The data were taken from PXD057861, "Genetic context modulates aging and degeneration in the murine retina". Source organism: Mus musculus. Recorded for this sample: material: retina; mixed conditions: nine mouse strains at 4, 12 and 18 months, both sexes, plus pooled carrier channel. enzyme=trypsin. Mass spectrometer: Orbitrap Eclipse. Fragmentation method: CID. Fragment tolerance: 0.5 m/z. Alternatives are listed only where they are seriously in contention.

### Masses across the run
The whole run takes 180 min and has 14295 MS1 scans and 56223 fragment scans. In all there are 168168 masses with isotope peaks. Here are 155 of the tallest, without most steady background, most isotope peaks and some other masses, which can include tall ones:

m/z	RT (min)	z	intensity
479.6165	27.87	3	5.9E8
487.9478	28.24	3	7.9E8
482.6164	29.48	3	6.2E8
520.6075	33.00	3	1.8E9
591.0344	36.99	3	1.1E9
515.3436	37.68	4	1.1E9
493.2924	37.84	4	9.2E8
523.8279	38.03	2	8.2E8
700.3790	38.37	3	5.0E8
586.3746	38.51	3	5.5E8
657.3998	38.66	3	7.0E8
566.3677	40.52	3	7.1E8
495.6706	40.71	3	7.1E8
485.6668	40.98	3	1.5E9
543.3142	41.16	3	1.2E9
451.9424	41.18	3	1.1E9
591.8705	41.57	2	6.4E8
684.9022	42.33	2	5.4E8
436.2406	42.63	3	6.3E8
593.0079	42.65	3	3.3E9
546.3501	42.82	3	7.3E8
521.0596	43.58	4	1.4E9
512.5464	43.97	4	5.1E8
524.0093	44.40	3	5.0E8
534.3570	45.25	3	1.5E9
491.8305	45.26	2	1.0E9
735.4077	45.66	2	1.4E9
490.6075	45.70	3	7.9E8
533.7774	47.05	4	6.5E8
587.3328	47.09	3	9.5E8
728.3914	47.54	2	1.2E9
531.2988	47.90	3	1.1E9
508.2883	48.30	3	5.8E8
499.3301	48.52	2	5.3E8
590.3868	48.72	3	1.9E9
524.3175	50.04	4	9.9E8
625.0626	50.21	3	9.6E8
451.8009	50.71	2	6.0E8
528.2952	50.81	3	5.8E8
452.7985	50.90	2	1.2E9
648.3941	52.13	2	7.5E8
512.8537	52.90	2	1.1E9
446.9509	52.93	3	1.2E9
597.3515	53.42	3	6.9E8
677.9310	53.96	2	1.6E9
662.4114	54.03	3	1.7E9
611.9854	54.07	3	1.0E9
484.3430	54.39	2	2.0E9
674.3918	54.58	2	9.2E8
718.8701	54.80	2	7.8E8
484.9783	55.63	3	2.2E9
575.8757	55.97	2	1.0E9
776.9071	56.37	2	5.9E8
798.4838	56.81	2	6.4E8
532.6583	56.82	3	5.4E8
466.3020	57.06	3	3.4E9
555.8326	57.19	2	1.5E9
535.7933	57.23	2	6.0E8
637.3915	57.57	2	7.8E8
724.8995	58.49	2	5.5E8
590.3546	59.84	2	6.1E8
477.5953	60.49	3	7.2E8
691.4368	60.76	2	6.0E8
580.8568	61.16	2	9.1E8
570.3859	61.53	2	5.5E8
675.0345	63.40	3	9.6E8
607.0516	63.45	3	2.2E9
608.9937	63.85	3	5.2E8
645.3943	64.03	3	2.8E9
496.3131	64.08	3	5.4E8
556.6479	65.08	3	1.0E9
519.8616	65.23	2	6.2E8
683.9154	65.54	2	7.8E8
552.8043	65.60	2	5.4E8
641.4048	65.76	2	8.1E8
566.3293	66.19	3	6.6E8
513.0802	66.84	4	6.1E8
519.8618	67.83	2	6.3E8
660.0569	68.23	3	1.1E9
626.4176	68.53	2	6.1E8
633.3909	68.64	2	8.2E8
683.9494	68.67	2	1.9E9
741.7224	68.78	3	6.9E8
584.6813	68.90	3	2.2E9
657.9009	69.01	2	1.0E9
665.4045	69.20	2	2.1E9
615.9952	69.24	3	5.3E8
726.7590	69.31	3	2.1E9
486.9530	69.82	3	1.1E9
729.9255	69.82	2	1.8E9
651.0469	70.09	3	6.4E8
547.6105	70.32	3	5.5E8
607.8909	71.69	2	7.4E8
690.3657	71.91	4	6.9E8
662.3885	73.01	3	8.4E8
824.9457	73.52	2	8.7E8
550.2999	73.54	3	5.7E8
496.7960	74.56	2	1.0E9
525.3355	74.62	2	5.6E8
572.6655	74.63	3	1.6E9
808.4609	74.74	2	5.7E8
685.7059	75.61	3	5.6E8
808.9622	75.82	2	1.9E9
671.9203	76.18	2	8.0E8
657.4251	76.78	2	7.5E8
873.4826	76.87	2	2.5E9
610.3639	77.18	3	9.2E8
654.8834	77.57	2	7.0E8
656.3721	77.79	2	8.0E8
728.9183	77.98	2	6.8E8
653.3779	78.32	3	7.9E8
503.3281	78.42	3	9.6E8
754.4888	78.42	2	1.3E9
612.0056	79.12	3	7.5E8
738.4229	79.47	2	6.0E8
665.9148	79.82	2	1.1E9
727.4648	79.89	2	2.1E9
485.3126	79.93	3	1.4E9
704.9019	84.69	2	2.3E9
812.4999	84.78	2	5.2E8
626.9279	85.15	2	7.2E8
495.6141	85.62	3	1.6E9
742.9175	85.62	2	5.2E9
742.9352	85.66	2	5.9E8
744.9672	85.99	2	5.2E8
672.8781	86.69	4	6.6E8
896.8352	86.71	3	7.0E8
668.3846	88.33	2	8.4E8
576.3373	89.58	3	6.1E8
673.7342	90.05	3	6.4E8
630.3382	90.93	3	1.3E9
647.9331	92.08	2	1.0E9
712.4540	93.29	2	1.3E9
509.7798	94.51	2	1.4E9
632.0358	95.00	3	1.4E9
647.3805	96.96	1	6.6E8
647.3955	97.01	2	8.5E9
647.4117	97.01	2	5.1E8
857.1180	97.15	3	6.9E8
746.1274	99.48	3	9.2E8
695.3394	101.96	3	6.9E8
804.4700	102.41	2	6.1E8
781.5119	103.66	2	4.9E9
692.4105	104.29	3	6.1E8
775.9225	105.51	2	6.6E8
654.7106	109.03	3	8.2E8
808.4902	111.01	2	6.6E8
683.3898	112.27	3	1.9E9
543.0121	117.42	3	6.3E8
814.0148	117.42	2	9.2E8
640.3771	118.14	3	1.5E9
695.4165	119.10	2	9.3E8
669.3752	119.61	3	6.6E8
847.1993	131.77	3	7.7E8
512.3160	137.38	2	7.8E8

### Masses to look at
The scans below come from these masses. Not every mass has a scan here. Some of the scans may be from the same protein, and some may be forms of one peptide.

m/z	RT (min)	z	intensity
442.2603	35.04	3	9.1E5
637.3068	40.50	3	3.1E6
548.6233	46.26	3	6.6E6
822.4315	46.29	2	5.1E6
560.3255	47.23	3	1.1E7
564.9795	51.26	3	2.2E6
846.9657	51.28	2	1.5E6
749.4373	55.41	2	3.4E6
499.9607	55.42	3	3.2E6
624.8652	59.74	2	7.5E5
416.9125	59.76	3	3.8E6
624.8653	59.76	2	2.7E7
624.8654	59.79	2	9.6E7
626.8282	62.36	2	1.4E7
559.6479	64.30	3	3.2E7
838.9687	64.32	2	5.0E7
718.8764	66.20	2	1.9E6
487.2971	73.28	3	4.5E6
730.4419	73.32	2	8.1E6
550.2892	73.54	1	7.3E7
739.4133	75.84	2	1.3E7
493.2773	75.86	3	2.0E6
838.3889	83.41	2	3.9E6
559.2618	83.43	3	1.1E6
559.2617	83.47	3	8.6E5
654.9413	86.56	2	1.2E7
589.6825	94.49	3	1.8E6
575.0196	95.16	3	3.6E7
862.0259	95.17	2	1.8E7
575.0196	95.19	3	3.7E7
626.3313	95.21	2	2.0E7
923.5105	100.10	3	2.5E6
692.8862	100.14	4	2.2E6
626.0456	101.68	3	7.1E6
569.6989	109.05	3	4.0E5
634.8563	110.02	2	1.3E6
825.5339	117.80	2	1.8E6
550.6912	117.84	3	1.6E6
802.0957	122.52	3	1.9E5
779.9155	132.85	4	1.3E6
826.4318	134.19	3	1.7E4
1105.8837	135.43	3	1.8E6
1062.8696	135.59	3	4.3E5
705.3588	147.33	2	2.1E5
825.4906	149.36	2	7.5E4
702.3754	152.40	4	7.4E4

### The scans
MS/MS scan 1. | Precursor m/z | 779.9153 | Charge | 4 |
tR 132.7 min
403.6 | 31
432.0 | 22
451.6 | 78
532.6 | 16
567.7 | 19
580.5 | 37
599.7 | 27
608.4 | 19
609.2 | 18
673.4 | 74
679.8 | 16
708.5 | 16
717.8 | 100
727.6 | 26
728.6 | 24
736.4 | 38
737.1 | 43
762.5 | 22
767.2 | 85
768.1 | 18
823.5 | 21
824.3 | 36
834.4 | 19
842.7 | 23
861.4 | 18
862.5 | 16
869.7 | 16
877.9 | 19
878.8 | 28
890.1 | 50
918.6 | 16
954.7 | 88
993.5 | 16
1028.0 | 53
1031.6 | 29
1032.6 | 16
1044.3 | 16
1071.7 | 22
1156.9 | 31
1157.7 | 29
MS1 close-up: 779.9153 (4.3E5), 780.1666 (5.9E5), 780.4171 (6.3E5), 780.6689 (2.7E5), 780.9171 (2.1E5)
Top candidate: (tmtpro)-QLGEEGITTEAVLNFFSNGPQEK(tmtpro) (high)
Fragment matches:
403.6,y4^2
432.0,y5^2
451.6,y1
532.6,y7^2
580.5,y2
708.5,y3
717.8,b11^2
736.4,y10^2
767.2,b12^2
823.5,b13^2
842.7,y12^2
861.4,b5
877.9,y13^2
918.6,b6
1028.0,b16^2
1031.6,b7
1032.6,b7+i
1156.9,b19^2

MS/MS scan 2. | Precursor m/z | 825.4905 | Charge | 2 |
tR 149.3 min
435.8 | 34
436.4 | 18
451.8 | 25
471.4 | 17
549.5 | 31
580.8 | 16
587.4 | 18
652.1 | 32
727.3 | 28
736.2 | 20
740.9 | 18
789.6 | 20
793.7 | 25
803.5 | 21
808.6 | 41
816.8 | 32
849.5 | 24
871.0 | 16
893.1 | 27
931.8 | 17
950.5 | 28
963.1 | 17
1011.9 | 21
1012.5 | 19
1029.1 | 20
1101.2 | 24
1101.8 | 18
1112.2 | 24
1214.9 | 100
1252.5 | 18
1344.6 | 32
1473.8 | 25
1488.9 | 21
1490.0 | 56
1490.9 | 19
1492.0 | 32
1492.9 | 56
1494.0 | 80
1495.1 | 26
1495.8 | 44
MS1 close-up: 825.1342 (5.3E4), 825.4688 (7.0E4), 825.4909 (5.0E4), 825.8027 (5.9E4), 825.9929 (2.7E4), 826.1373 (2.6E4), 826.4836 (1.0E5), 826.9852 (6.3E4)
Top candidate: (tmtpro)-MLWNTIVSIIR (high)
Fragment matches:
436.4,b1
471.4,y4-NH3
549.5,b2
587.4,y5
816.8,precursor-H2O^2
849.5,b4
950.5,b5
1101.8,y9
1214.9,y10

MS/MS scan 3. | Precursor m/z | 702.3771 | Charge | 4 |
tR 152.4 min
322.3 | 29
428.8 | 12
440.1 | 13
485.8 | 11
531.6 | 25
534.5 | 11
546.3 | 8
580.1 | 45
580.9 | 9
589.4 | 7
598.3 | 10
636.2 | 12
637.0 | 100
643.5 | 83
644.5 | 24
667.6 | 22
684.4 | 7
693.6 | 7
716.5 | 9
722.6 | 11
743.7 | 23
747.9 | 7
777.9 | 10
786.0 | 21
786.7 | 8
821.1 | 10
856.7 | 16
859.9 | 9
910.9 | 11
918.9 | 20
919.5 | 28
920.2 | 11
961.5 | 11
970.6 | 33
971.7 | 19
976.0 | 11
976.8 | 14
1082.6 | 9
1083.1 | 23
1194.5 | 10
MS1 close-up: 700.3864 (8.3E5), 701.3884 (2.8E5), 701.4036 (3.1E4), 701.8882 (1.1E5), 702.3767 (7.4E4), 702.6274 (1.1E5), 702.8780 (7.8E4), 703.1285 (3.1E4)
Top candidate: (tmtpro)-LLPDLNPVEQFFQGNFPGSVQR (fairly high)
Fragment matches:
322.3,y6^2
531.6,b2
546.3,y5
643.5,y6
644.5,y6+i
743.7,b4
786.0,b11^2
821.1,y14^2
856.7,b5
859.9,b12^2
918.9,y16^2
961.5,y9
970.6,b6
971.7,b6+i
976.0,y17^2
1082.6,b16^2

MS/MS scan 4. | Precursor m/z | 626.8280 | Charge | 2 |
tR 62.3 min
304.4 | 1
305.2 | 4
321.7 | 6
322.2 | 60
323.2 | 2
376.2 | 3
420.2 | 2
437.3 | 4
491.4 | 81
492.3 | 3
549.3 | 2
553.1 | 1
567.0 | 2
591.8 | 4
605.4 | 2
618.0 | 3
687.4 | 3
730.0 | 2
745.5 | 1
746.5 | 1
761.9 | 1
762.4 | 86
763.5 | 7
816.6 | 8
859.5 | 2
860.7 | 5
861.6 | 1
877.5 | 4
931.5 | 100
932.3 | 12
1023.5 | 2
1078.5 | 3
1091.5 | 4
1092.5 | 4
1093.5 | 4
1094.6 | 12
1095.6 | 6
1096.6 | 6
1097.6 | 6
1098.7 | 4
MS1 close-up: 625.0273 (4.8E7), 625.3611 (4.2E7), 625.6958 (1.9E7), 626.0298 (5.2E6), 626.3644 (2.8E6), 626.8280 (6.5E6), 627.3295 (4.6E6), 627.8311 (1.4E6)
Top candidate: (tmtpro)-ADPVEDFR (high)
Fragment matches:
305.2,y2-NH3
322.2,y2
376.2,b1
437.3,y3
491.4,b2
492.3,b2+i
618.0,precursor-H2O^2
687.4,b4
762.4,y6
763.5,y6+i
816.6,b5
859.5,y7-H2O
877.5,y7
931.5,b6
932.3,b6+i
1078.5,b7

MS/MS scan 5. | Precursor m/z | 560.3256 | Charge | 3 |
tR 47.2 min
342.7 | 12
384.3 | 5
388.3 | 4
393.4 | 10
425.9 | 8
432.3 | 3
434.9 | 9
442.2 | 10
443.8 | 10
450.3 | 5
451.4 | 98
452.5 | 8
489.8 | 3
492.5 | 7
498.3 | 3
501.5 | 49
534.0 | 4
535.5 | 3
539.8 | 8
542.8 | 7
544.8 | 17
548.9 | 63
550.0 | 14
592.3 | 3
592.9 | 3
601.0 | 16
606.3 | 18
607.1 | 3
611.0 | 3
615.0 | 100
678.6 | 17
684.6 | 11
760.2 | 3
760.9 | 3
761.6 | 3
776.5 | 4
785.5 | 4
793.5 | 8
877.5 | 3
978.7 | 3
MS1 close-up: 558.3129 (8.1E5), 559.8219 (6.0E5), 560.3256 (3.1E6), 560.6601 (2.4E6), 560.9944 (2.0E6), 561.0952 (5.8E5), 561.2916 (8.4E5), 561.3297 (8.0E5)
Top candidate: (tmtpro)-HLETTDNIK(tmtpro) (high)
Fragment matches:
342.7,b3^2
393.4,b4^2
434.9,b5-H2O^2
442.2,b1
443.8,b5^2
451.4,y1
452.5,y1+i
498.3,y6^2
501.5,b6^2
606.3,b8-H2O^2 or b8-NH3^2
615.0,b8^2
678.6,y3
684.6,b3
776.5,y4-NH3
785.5,b4
793.5,y4

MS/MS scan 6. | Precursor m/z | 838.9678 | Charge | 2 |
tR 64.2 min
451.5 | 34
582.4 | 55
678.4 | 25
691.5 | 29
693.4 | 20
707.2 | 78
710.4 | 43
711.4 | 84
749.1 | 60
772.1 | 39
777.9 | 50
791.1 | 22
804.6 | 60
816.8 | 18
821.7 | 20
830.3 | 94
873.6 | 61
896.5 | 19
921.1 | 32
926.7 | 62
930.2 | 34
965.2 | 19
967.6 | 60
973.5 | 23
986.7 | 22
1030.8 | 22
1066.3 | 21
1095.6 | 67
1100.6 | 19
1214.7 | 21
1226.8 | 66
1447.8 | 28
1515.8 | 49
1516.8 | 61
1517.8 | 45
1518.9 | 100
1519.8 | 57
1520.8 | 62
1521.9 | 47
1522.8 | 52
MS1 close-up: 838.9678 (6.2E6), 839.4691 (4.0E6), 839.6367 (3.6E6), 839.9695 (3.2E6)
Top candidate: (tmtpro)-GTNNLYQMK(tmtpro) (high)
Fragment matches:
451.5,y1
582.4,y2
691.5,b4
693.4,y3-NH3
710.4,y3
804.6,b5
830.3,precursor-H2O^2
873.6,y4
967.6,b6
986.7,y5
1095.6,b7
1100.6,y6
1214.7,y7
1226.8,b8

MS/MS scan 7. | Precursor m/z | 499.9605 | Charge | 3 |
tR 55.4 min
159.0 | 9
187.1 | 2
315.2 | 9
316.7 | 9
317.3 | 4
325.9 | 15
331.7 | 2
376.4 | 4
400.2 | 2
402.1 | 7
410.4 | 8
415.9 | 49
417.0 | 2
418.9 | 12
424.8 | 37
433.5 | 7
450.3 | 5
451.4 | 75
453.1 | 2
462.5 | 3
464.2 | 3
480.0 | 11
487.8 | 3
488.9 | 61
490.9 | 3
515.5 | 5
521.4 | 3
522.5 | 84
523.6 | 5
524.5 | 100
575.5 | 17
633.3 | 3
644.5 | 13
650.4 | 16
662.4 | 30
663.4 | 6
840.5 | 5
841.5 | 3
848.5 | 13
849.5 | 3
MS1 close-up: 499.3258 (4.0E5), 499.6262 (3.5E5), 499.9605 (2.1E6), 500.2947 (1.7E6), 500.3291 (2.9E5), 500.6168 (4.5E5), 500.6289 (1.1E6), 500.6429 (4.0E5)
Top candidate: (tmtpro)-AAGASWQAK(tmtpro) (high)
Fragment matches:
159.0,W immonium
325.9,y3^2
331.7,b5^2
376.4,b1
415.9,b6-H2O^2
418.9,y4^2
424.8,b6^2
433.5,y1-H2O
451.4,y1
462.5,y5^2
480.0,b7-H2O^2
488.9,b7^2
522.5,y2
523.6,y2+i
524.5,b8^2
575.5,b4
644.5,b5-H2O
650.4,y3
662.4,b5
663.4,b5+i
848.5,b6
849.5,b6+i

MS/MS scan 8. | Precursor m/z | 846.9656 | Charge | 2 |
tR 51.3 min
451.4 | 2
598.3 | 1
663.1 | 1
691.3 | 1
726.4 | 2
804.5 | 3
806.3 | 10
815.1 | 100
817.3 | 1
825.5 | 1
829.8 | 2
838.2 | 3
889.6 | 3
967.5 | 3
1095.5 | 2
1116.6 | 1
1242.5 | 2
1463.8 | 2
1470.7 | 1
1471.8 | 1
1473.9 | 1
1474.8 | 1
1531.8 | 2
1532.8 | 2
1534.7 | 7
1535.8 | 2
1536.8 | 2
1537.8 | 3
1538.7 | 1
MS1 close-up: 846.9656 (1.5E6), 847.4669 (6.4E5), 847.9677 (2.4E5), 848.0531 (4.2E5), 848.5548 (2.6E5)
Against scan 6, the neutral mass is about 16.00 Da heavier. The peaks in common include scan 6's b4, b5, b6, b7 and y1. Shifted by that mass: that scan's y2 to 598.3, y3 to 726.4, y4 to 889.6.
Top candidate: (tmtpro)-GTNNLYQM(ox)K(tmtpro) (fairly high)
Fragment matches:
451.4,y1
598.3,y2
691.3,b4
726.4,y3
804.5,b5
838.2,precursor-H2O^2
889.6,y4
967.5,b6
1095.5,b7

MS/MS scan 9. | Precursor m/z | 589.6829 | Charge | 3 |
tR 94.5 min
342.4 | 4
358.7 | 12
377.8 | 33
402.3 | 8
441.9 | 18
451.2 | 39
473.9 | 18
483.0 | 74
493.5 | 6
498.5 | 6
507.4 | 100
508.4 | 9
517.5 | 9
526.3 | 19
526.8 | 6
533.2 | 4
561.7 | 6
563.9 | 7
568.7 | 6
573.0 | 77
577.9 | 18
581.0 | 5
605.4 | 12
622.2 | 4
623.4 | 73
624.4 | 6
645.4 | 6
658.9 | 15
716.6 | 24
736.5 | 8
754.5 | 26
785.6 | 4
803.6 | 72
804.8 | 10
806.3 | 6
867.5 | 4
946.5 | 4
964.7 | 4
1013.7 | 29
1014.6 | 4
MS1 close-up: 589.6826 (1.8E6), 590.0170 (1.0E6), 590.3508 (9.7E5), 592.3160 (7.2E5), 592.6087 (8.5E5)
Top candidate: (tmtpro)-NILASPIMN(deam)GK(tmtpro) (high)
Fragment matches:
377.8,y4^2
402.3,b5^2
441.9,b6-H2O^2
451.2,y1 or b6^2
483.0,y6^2
498.5,b7-H2O^2
507.4,b7^2
508.4,y2
517.5,y7-H2O^2
526.3,y7^2
563.9,b8-H2O^2
573.0,b8^2
605.4,y3-H2O
623.4,y3
624.4,y3+i
645.4,b3
658.9,b10^2
716.6,b4
736.5,y4-H2O
754.5,y4
785.6,b5-H2O
803.6,b5
867.5,y5
964.7,y6
1013.7,b7
1014.6,b7+i

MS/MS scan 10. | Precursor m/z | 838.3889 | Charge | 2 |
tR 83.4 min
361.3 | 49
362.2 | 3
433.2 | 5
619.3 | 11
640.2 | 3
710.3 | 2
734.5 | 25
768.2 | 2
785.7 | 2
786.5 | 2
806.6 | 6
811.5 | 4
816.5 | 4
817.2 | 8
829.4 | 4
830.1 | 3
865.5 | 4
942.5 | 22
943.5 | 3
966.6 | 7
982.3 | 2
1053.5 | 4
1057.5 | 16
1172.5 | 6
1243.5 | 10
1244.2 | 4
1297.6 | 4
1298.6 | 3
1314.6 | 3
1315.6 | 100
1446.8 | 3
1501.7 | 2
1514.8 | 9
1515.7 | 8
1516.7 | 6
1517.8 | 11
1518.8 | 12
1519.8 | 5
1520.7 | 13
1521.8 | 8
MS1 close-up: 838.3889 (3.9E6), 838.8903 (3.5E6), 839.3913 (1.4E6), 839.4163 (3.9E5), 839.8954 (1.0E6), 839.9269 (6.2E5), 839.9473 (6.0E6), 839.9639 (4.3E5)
Top candidate: (tmtpro)-QADDMTSFDWR (high)
Fragment matches:
361.3,y2
362.2,y2+i
433.2,b1
619.3,b3
710.3,y5
734.5,b4
811.5,y6
829.4,precursor-H2O^2
865.5,b5
942.5,y7
943.5,y7+i
966.6,b6
1053.5,b7
1057.5,y8
1172.5,y9
1243.5,y10
1297.6,b9-H2O
1315.6,b9
1501.7,b10

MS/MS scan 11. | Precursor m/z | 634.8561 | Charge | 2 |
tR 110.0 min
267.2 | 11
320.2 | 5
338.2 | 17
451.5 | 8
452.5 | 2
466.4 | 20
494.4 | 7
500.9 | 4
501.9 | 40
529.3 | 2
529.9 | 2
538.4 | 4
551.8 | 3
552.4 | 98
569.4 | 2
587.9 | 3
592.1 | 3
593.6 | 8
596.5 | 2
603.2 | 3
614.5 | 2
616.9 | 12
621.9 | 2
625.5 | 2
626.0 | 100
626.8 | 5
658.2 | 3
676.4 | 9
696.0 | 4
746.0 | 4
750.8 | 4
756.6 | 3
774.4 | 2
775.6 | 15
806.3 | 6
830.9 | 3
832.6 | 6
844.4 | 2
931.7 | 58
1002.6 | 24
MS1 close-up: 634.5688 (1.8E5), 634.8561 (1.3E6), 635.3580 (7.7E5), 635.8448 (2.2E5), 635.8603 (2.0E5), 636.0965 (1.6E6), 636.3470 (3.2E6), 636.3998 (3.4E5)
Top candidate: (tmtpro)-EEIVGVATF (high)
Fragment matches:
267.2,y2
320.2,y3-H2O
338.2,y3
494.4,y5
593.6,y6
626.0,precursor-H2O^2
676.4,b3
775.6,b4
832.6,b5
931.7,b6
1002.6,b7

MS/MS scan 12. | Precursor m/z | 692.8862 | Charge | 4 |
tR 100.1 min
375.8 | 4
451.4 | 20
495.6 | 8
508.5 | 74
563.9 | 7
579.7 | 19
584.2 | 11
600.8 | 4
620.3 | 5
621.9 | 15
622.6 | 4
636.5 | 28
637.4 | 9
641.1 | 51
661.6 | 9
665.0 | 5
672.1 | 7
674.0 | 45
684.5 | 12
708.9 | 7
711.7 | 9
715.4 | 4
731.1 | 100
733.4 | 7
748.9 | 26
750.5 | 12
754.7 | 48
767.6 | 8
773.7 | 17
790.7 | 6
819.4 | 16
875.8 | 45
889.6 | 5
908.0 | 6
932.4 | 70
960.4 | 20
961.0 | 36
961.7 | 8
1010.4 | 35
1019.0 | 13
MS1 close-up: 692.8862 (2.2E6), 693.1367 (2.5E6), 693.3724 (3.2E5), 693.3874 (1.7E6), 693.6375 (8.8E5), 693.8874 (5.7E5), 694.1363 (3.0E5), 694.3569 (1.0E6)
Top candidate: (tmtpro)-LC(cam)VGVRPGEC(cam)FGLLGVNGAGK(tmtpro) (high)
Fragment matches:
375.8,y5^2
451.4,y1
495.6,b6^2
508.5,y2
579.7,y3
636.5,y4
637.4,y4+i
733.4,y5-NH3
748.9,y12^2
750.5,y5
790.7,b11^2
819.4,b12^2
875.8,b13^2
889.6,y7-NH3
932.4,b14^2
960.4,b15^2 or y16-NH3^2
1010.4,b16^2

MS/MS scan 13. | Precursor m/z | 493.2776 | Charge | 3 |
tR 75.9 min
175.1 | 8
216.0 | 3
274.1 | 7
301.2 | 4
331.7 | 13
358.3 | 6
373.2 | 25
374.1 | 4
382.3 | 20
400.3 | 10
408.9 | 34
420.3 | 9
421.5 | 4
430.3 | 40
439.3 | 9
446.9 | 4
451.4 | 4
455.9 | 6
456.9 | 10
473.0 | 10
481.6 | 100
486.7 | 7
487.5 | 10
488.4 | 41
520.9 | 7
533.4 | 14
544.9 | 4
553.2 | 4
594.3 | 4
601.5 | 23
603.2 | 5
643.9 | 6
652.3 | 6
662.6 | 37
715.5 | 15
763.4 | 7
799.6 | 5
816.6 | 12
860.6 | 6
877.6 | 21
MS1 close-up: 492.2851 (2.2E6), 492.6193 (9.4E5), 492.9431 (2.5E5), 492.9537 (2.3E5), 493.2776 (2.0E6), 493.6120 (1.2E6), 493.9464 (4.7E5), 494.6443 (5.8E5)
Top candidate: (tmtpro)-DIETNLDVVR (high)
Fragment matches:
175.1,y1
274.1,y2
301.2,y5^2
358.3,y6^2
373.2,y3
374.1,y3+i
382.3,b4^2
408.9,y7^2
420.3,b1
430.3,b5-H2O^2
439.3,b5^2
488.4,y4
520.9,y9-H2O^2
533.4,b2
601.5,y5
662.6,b3
715.5,y6
763.4,b4
816.6,y7
877.6,b5

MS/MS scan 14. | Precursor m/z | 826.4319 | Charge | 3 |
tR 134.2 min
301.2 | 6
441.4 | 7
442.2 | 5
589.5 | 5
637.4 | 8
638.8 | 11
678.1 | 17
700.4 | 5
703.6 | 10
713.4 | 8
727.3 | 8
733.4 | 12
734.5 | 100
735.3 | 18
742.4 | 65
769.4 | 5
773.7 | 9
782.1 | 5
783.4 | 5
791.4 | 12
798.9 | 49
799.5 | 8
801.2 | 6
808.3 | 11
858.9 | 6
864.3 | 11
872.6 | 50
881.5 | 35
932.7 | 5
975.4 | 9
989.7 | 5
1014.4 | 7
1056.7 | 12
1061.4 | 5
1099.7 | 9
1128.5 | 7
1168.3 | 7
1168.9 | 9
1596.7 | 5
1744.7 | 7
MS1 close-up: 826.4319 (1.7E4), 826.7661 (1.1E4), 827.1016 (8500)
Top candidate: (tmtpro)-LYDSPQC(cam)WEIFPWK(tmtpro) (high)
Fragment matches:
441.4,y4^2
637.4,y2
678.1,b8^2
733.4,b9-H2O^2
734.5,y3
742.4,b9^2
783.4,b4
798.9,b10^2
799.5,y9^2
872.6,b11^2
881.5,y4
1014.4,b13^2
1168.9,b7
1596.7,b10

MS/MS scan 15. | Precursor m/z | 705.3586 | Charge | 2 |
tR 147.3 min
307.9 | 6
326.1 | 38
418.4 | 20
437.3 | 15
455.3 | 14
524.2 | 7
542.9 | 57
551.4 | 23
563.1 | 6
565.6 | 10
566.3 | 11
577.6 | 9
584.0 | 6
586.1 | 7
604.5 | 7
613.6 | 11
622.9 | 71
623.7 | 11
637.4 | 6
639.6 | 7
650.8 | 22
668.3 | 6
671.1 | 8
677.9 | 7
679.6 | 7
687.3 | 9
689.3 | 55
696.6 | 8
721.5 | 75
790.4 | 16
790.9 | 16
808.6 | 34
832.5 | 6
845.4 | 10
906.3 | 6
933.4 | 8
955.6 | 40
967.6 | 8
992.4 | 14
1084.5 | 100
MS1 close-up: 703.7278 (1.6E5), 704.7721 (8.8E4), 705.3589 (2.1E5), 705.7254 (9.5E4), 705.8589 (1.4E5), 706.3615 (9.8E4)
Top candidate: (tmtpro)-LFGVSFEC(cam)F (high)
Fragment matches:
326.1,y2
418.4,b1
437.3,y3-H2O
455.3,y3
565.6,b2
604.5,b3-H2O
689.3,y5
696.6,precursor-H2O^2
721.5,b4
790.4,b5-H2O
808.6,b5
845.4,y7
955.6,b6
992.4,y8
1084.5,b7

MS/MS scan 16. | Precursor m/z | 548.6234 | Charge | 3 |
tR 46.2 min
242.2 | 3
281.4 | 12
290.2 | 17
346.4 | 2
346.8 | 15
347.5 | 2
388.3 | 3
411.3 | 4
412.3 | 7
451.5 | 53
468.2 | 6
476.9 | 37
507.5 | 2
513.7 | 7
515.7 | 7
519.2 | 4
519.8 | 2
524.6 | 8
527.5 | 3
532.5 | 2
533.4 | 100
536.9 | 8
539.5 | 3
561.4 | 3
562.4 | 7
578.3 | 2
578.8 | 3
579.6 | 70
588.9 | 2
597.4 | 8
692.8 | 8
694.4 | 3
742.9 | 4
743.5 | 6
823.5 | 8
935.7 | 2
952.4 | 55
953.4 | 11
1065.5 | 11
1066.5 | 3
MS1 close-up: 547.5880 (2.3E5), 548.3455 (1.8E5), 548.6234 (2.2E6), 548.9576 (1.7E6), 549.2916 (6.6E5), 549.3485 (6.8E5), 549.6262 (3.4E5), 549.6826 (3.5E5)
Top candidate: (tmtpro)-C(cam)DNEEIQK(tmtpro) (high)
Fragment matches:
290.2,y2^2
346.8,y3^2
411.3,y4^2
412.3,b4^2
451.5,y1
476.9,b5^2
561.4,y2-H2O
579.6,y2
597.4,b7^2
694.4,b3
823.5,b4
952.4,b5
953.4,b5+i
1065.5,b6
1066.5,b6+i

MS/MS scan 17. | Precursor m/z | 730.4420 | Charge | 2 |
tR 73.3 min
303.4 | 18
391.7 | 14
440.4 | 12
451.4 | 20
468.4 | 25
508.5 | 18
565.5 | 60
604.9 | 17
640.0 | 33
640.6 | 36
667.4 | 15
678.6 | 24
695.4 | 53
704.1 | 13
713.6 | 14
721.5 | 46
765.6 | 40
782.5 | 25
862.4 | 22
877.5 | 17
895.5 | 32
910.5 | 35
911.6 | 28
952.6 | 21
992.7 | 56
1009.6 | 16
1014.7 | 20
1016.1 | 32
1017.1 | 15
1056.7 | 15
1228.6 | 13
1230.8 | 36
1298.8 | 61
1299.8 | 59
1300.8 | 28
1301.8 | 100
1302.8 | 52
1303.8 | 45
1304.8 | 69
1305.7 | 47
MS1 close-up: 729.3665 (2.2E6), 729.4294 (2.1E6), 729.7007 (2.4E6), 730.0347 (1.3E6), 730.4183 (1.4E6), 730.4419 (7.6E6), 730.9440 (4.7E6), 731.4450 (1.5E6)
Top candidate: (tmtpro)-YGGISIGGK(tmtpro) (high)
Fragment matches:
440.4,a1
451.4,y1
468.4,b1
508.5,y2
565.5,y3
678.6,y4
695.4,b4
721.5,precursor-H2O^2
765.6,y5
782.5,b5
877.5,b6-H2O
895.5,b6
952.6,b7
992.7,y8
1009.6,b8

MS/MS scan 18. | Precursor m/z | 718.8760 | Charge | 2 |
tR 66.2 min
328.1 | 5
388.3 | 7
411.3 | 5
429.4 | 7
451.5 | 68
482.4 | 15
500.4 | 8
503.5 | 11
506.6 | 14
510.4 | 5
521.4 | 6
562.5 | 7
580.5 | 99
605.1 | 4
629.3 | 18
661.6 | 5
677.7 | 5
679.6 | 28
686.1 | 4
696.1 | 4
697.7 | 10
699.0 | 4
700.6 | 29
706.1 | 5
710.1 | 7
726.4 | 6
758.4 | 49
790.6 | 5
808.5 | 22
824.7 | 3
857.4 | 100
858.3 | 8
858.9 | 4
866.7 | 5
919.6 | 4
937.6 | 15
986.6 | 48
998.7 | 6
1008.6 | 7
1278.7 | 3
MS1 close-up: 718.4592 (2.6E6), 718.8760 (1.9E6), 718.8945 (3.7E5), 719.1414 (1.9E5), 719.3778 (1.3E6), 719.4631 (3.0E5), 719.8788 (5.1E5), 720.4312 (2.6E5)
Top candidate: (ac)-GEVTAEEVEK(tmtpro) (high)
Fragment matches:
328.1,b3
411.3,b4-H2O
429.4,b4
451.5,y1
482.4,b5-H2O
500.4,b5
562.5,y2-H2O
580.5,y2
605.1,y8^2
629.3,b6
661.6,y3-H2O
679.6,y3
710.1,precursor-H2O^2
758.4,b7
790.6,y4-H2O
808.5,y4
857.4,b8
858.3,b8+i
919.6,y5-H2O
937.6,y5
986.6,b9
1008.6,y6

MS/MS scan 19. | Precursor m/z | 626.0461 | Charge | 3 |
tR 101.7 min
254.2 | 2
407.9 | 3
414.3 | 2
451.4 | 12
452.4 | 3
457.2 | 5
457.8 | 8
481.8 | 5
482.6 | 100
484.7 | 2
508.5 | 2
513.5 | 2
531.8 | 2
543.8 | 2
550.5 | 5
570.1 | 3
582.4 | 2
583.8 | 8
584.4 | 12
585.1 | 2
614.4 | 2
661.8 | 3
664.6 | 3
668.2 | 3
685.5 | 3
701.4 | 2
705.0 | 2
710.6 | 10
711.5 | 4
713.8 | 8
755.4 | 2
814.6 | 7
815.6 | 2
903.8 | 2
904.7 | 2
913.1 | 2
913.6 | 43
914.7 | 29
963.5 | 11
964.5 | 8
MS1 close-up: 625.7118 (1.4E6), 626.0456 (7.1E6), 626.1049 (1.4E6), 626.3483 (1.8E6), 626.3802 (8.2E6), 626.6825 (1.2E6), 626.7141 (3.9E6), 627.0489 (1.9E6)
Top candidate: (tmtpro)-ELPGLVPGVC(cam)VK(tmtpro) (high)
Fragment matches:
451.4,y1
452.4,y1+i
457.8,b6^2
482.6,y6^2
550.5,y2
701.4,b4
710.6,y3
711.5,y3+i
814.6,b5
815.6,b5+i
913.6,b6
914.7,b6+i
963.5,y6
964.5,y6+i

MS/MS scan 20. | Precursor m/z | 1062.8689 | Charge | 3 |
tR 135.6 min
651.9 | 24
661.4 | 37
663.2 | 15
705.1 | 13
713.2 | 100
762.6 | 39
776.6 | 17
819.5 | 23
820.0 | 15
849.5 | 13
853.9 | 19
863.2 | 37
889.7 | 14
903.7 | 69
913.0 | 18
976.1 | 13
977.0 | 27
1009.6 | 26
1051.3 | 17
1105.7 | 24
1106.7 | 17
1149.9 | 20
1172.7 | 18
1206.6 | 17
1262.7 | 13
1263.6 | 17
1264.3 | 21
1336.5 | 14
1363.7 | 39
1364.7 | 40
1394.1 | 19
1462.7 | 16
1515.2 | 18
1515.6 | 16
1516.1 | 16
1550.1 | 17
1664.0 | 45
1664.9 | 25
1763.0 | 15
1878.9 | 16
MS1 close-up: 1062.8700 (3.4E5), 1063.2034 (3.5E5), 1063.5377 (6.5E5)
Top candidate: (tmtpro)-AAVDFSNYHDVNSVEESEIIFDLLR (high)
Fragment matches:
661.4,b4
713.2,b10^2
762.6,b11^2
776.6,y6
819.5,b12^2
853.9,b13-H2O^2
863.2,b13^2
889.7,y7
903.7,b14-H2O^2
977.0,b15^2
1009.6,b7
1105.7,y9
1106.7,y9+i
1149.9,b18^2
1172.7,b8
1262.7,b20^2
1263.6,y21^2
1336.5,b21^2
1363.7,y11
1364.7,y11+i
1394.1,b22^2
1462.7,y12
1664.0,y14
1664.9,y14+i
1763.0,y15

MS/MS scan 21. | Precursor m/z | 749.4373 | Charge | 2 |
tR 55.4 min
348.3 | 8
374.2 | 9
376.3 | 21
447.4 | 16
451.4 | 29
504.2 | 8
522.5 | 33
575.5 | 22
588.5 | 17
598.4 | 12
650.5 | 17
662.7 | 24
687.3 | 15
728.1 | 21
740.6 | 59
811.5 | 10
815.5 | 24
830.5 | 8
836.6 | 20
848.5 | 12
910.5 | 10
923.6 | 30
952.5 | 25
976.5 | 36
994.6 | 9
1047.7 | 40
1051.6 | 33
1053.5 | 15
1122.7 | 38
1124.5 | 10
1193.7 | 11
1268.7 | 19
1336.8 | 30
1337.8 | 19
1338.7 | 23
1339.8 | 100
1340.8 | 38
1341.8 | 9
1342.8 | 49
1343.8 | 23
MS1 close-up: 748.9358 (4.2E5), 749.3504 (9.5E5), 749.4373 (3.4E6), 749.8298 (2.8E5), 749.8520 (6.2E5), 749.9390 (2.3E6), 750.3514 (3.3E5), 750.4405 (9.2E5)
Same neutral mass as scan 7, in a different charge state and at about the same time. The peaks in common include scan 7's b1, b4, b6, y1, y2 and y3.
Top candidate: (tmtpro)-AAGASWQAK(tmtpro) (high)
Fragment matches:
348.3,a1
376.3,b1
447.4,b2
451.4,y1
522.5,y2
575.5,b4
650.5,y3
740.6,precursor-H2O^2
830.5,b6-H2O
836.6,y4
848.5,b6
923.6,y5
976.5,b7
994.6,y6
1047.7,b8
1051.6,y7
1122.7,y8

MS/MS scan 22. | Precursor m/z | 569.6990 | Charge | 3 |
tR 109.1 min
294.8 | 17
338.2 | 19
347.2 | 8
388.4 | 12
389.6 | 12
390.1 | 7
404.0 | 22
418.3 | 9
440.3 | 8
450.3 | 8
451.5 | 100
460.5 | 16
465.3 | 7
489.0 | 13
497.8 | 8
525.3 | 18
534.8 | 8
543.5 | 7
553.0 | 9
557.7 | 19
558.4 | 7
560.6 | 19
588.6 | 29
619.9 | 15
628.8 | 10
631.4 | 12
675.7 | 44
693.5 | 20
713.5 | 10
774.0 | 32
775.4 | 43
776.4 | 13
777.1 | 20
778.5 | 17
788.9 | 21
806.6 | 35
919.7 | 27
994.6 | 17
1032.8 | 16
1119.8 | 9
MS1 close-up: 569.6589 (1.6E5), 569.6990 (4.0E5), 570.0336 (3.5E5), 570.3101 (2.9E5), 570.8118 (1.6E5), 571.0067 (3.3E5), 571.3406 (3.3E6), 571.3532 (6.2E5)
Top candidate: (tmtpro)-IFQLLISHK(tmtpro) (high)
Fragment matches:
294.8,y2^2
404.0,b4^2
418.3,b1
451.5,y1 or y5^2
460.5,b5^2
560.6,b7^2
588.6,y2
675.7,y3
693.5,b3
806.6,b4
919.7,b5
1032.8,b6
1119.8,b7

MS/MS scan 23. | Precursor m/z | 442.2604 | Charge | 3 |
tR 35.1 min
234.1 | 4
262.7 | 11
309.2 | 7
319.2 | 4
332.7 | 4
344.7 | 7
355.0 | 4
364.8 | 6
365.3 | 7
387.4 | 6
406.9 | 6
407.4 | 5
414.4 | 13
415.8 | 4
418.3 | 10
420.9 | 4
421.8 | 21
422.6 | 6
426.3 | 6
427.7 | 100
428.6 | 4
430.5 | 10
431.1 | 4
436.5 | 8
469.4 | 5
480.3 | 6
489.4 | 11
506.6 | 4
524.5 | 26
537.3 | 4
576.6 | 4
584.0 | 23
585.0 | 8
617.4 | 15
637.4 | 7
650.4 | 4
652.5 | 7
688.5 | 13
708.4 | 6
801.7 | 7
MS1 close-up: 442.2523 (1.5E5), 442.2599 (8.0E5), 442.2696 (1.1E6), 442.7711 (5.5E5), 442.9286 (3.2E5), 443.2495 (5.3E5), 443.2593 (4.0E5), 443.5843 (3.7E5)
Top candidate: (tmtpro)-ALQLAHDPR (medium) / (tmtpro)-ALQALHDPR (very low)
The order of two neighbouring residues is in doubt.
Fragment matches (best match):
262.7,y4^2
355.0,y6^2
387.4,y3
436.5,precursor-H2O^3
489.4,b2
524.5,y4
617.4,b3
708.4,y6
801.7,b5

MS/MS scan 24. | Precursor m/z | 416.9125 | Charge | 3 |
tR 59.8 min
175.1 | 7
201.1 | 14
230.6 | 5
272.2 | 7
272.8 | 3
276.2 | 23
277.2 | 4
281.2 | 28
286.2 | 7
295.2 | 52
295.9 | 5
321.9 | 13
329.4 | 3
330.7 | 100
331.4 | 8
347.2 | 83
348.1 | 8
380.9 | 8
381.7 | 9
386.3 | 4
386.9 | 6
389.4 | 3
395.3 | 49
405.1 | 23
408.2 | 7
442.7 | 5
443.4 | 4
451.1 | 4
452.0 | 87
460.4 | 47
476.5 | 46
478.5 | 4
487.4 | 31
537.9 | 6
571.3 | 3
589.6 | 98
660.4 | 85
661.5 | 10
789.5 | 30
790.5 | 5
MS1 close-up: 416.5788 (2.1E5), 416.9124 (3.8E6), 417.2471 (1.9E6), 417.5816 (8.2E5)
Top candidate: (tmtpro)-NGIAELATR (high)
Fragment matches:
175.1,y1
230.6,y4^2
276.2,y2
295.2,y5^2
321.9,b4-H2O^2 or y6-H2O^2
329.4,y3-H2O
330.7,y6^2 or b4^2
347.2,y3
386.3,b5-H2O^2
395.3,b5^2
452.0,b6^2
460.4,y4
476.5,b2
478.5,b7-H2O^2
487.4,b7^2
537.9,b8^2
589.6,b3 or y5
660.4,y6 or b4
789.5,b5
790.5,b5+i

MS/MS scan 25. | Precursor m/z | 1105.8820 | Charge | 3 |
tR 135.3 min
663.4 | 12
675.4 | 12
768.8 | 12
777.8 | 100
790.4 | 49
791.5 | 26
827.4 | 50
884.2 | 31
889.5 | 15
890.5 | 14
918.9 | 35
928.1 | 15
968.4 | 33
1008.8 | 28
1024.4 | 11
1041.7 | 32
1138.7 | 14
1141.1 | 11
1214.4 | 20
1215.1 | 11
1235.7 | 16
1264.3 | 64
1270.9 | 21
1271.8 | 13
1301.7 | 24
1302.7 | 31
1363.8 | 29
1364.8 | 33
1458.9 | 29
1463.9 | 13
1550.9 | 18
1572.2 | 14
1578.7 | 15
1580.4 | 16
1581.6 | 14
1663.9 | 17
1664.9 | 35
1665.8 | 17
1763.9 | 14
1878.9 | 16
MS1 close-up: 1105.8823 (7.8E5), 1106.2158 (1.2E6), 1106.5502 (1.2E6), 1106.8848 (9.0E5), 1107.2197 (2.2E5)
Relative to scan 20, this peptide measures about 129.04 Da heavier. Shared peaks include that scan's y7, y11 and y14. Moved by the same mass, divided by the ion's charge: that scan's b4 to 790.4 (b5 here), b7 to 1138.7 (b8 here), b8 to 1301.7 (b9 here), b10^2 to 777.8 (b11^2 here), b11^2 to 827.4 (b12^2 here).
Top candidate: (tmtpro)-EAAVDFSNYHDVNSVEESEIIFDLLR (high)
Fragment matches:
663.4,y5
675.4,b4
777.8,b11^2
790.4,b5
791.5,b5+i
827.4,b12^2
884.2,b13^2
889.5,y7
1024.4,b7
1041.7,b16^2
1138.7,b8
1214.4,b19^2
1270.9,b20^2
1301.7,b9
1363.8,y11
1663.9,y14

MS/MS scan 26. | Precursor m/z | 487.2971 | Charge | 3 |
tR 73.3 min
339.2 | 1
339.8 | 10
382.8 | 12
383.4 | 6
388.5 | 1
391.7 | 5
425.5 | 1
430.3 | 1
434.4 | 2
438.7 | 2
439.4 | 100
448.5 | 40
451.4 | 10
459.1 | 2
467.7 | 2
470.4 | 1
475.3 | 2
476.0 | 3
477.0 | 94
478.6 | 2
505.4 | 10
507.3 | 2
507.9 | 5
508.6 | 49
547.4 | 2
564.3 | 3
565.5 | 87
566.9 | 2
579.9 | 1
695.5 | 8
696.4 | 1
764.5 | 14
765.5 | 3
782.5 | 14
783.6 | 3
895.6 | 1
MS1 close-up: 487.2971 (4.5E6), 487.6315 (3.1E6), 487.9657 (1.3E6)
Same neutral mass as scan 17, at another charge and at about the same time. Shared peaks include scan 17's b4, b5, b6, y1, y2 and y3.
Top candidate: (tmtpro)-YGGISIGGK(tmtpro) (high)
Fragment matches:
339.8,y4^2
382.8,b5-H2O^2
391.7,b5^2
434.4,y1-NH3
439.4,b6-H2O^2
448.5,b6^2
451.4,y1
477.0,b7^2
505.4,b8^2
508.6,y2
564.3,b3-H2O
565.5,y3
695.5,b4
696.4,b4+i
764.5,b5-H2O
782.5,b5
783.6,b5+i
895.6,b6

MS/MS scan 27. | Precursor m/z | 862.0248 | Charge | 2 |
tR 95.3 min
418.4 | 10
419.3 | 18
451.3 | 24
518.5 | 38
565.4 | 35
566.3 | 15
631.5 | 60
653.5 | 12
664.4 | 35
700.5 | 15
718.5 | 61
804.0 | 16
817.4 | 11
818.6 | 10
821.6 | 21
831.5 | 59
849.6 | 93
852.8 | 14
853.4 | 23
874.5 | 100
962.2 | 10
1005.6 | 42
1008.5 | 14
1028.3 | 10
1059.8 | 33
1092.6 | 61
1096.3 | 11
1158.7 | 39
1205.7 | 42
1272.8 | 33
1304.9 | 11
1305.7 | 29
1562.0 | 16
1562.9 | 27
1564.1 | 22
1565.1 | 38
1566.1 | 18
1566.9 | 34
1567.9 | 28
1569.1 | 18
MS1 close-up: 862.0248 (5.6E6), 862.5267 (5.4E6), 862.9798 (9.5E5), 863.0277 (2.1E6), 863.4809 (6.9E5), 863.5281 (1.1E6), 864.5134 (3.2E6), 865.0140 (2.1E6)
Top candidate: (tmtpro)-NVLSMPIVNK(tmtpro) (high)
Fragment matches:
419.3,b1
451.3,y1
518.5,b2
565.4,y2
566.3,y2+i
631.5,b3
664.4,y3
700.5,b4-H2O
718.5,b4
831.5,b5-H2O
849.6,b5
852.8,precursor-H2O^2
874.5,y5
1005.6,y6
1092.6,y7
1158.7,b8
1205.7,y8
1272.8,b9
1304.9,y9

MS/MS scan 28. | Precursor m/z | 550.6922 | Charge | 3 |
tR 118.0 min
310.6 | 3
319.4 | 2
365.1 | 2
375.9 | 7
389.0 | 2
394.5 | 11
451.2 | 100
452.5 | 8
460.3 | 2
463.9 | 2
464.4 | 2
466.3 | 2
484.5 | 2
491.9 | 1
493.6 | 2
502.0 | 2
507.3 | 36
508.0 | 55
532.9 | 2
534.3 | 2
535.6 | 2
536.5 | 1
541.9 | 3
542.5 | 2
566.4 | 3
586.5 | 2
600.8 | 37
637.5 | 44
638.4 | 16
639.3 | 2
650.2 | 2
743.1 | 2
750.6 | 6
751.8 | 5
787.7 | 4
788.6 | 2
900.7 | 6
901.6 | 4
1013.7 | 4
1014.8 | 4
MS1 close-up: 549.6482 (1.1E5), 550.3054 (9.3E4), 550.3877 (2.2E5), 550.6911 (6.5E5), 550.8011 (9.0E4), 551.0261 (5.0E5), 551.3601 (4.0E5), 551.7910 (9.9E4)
Top candidate: (tmtpro)-QIQLLLWK(tmtpro) (fairly high)
Fragment matches:
375.9,y3^2
394.5,b4^2
451.2,b5^2 or y1
507.3,b6^2
600.8,b7^2
637.5,y2
638.4,y2+i
750.6,y3
787.7,b4
788.6,b4+i
900.7,b5
901.6,b5+i
1013.7,b6

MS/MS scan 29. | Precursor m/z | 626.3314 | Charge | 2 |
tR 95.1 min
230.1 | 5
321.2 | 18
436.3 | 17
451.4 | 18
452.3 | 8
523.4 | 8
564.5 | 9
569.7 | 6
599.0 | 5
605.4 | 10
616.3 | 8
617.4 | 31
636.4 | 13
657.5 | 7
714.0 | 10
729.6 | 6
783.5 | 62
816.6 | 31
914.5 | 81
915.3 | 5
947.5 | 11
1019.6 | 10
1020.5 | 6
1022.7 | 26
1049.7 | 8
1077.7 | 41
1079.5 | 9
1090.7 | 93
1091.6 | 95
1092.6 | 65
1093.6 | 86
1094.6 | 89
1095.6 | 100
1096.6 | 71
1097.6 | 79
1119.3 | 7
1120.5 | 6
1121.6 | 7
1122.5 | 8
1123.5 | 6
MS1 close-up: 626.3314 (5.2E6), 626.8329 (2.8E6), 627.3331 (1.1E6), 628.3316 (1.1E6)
Top candidate: (tmtpro)-MSLFMYR (high)
Fragment matches:
321.2,y2-NH3
436.3,b1
523.4,b2
616.3,y4
617.4,precursor-H2O^2
636.4,b3
729.6,y5
783.5,b4
816.6,y6
914.5,b5
1049.7,a6
1077.7,b6

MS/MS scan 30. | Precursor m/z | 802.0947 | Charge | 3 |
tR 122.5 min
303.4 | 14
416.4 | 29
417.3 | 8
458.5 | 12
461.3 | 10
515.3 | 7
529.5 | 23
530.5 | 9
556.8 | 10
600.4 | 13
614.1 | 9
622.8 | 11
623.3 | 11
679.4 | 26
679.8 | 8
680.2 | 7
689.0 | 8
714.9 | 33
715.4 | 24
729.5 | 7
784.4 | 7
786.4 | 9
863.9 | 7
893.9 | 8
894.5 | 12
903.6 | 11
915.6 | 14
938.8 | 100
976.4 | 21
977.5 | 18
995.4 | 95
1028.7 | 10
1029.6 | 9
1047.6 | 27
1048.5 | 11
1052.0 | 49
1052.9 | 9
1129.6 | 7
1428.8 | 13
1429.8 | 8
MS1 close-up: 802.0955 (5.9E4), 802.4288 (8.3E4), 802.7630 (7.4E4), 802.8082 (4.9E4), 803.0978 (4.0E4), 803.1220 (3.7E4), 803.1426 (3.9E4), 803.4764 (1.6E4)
Top candidate: (tmtpro)-GVPDLELTDIAC(cam)SEALLQR (high)
Fragment matches:
303.4,y2
416.4,y3
417.3,y3+i
458.5,b6^2
461.3,b2
529.5,y4
600.4,y5
614.1,b9-H2O^2
622.8,b9^2
679.4,b10^2
689.0,y12^2
714.9,b11^2
729.5,y6
786.4,b5 or b12-H2O^2
893.9,b14-H2O^2
915.6,b6
938.8,b15^2
976.4,y8
995.4,b16^2
1028.7,b7
1047.6,y9
1048.5,y9+i
1052.0,b17^2
1129.6,b8
1428.8,b11
1429.8,b11+i

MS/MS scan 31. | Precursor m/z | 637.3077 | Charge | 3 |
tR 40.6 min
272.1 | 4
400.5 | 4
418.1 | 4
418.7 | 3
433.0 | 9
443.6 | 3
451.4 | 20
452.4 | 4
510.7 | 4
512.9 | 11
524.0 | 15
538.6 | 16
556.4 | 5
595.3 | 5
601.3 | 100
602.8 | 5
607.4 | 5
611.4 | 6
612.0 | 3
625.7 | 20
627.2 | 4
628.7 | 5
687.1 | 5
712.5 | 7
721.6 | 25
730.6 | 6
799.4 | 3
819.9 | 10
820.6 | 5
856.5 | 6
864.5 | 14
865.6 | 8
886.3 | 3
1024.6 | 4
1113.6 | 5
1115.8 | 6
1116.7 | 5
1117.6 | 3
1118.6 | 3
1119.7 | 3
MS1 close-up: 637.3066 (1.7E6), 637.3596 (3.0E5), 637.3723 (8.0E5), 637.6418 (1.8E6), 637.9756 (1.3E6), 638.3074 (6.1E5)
Top candidate: (tmtpro)-GGC(cam)EGVC(cam)SC(cam)TSK(tmtpro) (high)
Fragment matches:
400.5,y4^2
433.0,b6^2
451.4,y1
452.4,y1+i
512.9,b7^2
524.0,y6^2
538.6,y2
556.4,b8^2
601.3,y8^2
687.1,b10^2
721.6,b11-H2O^2
730.6,b11^2
799.4,y4
864.5,b6
865.6,b6+i
1024.6,b7

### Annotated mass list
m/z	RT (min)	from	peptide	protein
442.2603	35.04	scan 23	(tmtpro)-ALQLAHDPR (uncertain)	Rdh8, if the peptide is right
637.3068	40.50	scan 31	(tmtpro)-GGC(cam)EGVC(cam)SC(cam)TSK(tmtpro)	Abca4
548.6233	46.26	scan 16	(tmtpro)-C(cam)DNEEIQK(tmtpro)	Pde6a
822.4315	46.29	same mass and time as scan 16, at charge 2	(tmtpro)-C(cam)DNEEIQK(tmtpro)	Pde6a
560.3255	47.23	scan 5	(tmtpro)-HLETTDNIK(tmtpro)	Abca4
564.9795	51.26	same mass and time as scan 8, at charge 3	(tmtpro)-GTNNLYQM(ox)K(tmtpro)	Pde6a (or a close relative)
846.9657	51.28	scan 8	(tmtpro)-GTNNLYQM(ox)K(tmtpro)	Pde6a (or a close relative)
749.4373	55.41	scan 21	(tmtpro)-AAGASWQAK(tmtpro)	Abca4
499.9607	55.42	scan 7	(tmtpro)-AAGASWQAK(tmtpro)	Abca4
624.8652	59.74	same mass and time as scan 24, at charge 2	(tmtpro)-NGIAELATR	Pde6a (or a close relative)
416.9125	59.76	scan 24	(tmtpro)-NGIAELATR	Pde6a (or a close relative)
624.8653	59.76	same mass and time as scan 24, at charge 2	(tmtpro)-NGIAELATR	Pde6a (or a close relative)
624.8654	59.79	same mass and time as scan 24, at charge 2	(tmtpro)-NGIAELATR	Pde6a (or a close relative)
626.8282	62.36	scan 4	(tmtpro)-ADPVEDFR	Abca4
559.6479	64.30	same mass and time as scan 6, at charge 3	(tmtpro)-GTNNLYQMK(tmtpro)	Pde6a (or a close relative)
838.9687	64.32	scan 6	(tmtpro)-GTNNLYQMK(tmtpro)	Pde6a (or a close relative)
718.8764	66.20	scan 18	(ac)-GEVTAEEVEK(tmtpro)	Pde6a
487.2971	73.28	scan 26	(tmtpro)-YGGISIGGK(tmtpro)	Abca4
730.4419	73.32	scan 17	(tmtpro)-YGGISIGGK(tmtpro)	Abca4
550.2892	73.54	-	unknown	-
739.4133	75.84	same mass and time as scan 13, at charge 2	(tmtpro)-DIETNLDVVR	Abca4
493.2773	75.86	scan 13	(tmtpro)-DIETNLDVVR	Abca4
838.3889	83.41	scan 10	(tmtpro)-QADDMTSFDWR	Abca4
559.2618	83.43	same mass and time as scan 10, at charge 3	(tmtpro)-QADDMTSFDWR	Abca4
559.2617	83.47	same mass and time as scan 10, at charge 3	(tmtpro)-QADDMTSFDWR	Abca4
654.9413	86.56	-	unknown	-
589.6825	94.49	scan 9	(tmtpro)-NILASPIMN(deam)GK(tmtpro)	Pde6a
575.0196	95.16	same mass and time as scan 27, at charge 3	(tmtpro)-NVLSMPIVNK(tmtpro)	Pde6a (or a close relative)
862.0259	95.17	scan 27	(tmtpro)-NVLSMPIVNK(tmtpro)	Pde6a (or a close relative)
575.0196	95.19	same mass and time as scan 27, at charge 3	(tmtpro)-NVLSMPIVNK(tmtpro)	Pde6a (or a close relative)
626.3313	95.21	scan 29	(tmtpro)-MSLFMYR	Pde6a
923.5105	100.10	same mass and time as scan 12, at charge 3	(tmtpro)-LC(cam)VGVRPGEC(cam)FGLLGVNGAGK(tmtpro)	Abca4
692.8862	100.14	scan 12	(tmtpro)-LC(cam)VGVRPGEC(cam)FGLLGVNGAGK(tmtpro)	Abca4
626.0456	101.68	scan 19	(tmtpro)-ELPGLVPGVC(cam)VK(tmtpro)	Abca4
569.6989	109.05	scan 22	(tmtpro)-IFQLLISHK(tmtpro)	Abca4
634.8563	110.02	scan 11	(tmtpro)-EEIVGVATF	Pde6a (or a close relative)
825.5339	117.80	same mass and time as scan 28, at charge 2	(tmtpro)-QIQLLLWK(tmtpro)	Abca4 (or a close relative)
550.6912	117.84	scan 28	(tmtpro)-QIQLLLWK(tmtpro)	Abca4 (or a close relative)
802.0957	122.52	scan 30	(tmtpro)-GVPDLELTDIAC(cam)SEALLQR	Abca4
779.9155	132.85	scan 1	(tmtpro)-QLGEEGITTEAVLNFFSNGPQEK(tmtpro)	Abca4
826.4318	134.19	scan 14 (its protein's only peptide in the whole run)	(tmtpro)-LYDSPQC(cam)WEIFPWK(tmtpro)	RIKEN cDNA 2610008E11 gene (G3X964) (rests on one peptide)
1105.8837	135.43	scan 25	(tmtpro)-EAAVDFSNYHDVNSVEESEIIFDLLR	Pde6a
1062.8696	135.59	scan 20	(tmtpro)-AAVDFSNYHDVNSVEESEIIFDLLR	Pde6a
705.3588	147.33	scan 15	(tmtpro)-LFGVSFEC(cam)F	Pcif1
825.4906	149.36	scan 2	(tmtpro)-MLWNTIVSIIR	Abca4
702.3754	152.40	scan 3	(tmtpro)-LLPDLNPVEQFFQGNFPGSVQR	Abca4

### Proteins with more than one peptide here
- Scans 1, 2, 3, 4, 5, 7, 10, 12, 13, 17, 19, 21, 22, 26, 28, 30 and 31: 15 peptides of Retinal-specific phospholipid-transporting ATPase ABCA4 (Abca4, O35600). These scans cover residues 6-13, 194-212, 467-500, 595-602, 921-932, 993-1002, 1171-1182, 1556-1564, 1607-1615, 1957-1977, 2107-2117, 2177-2198, 2217-2225 and 2263-2271 of its 2310 residues. 1 of the peptides could also come from a close relative.
- Scans 6, 8, 9, 11, 16, 18, 20, 24, 25, 27 and 29: 10 peptides of Rod cGMP-specific 3',5'-cyclic phosphodiesterase subunit alpha (Pde6a, P27664). These scans cover residues 2-11, 41-66, 94-100, 103-111, 176-186, 384-393, 395-403, 460-467 and 605-613 of its 859 residues. 4 of the peptides could also come from a close relative.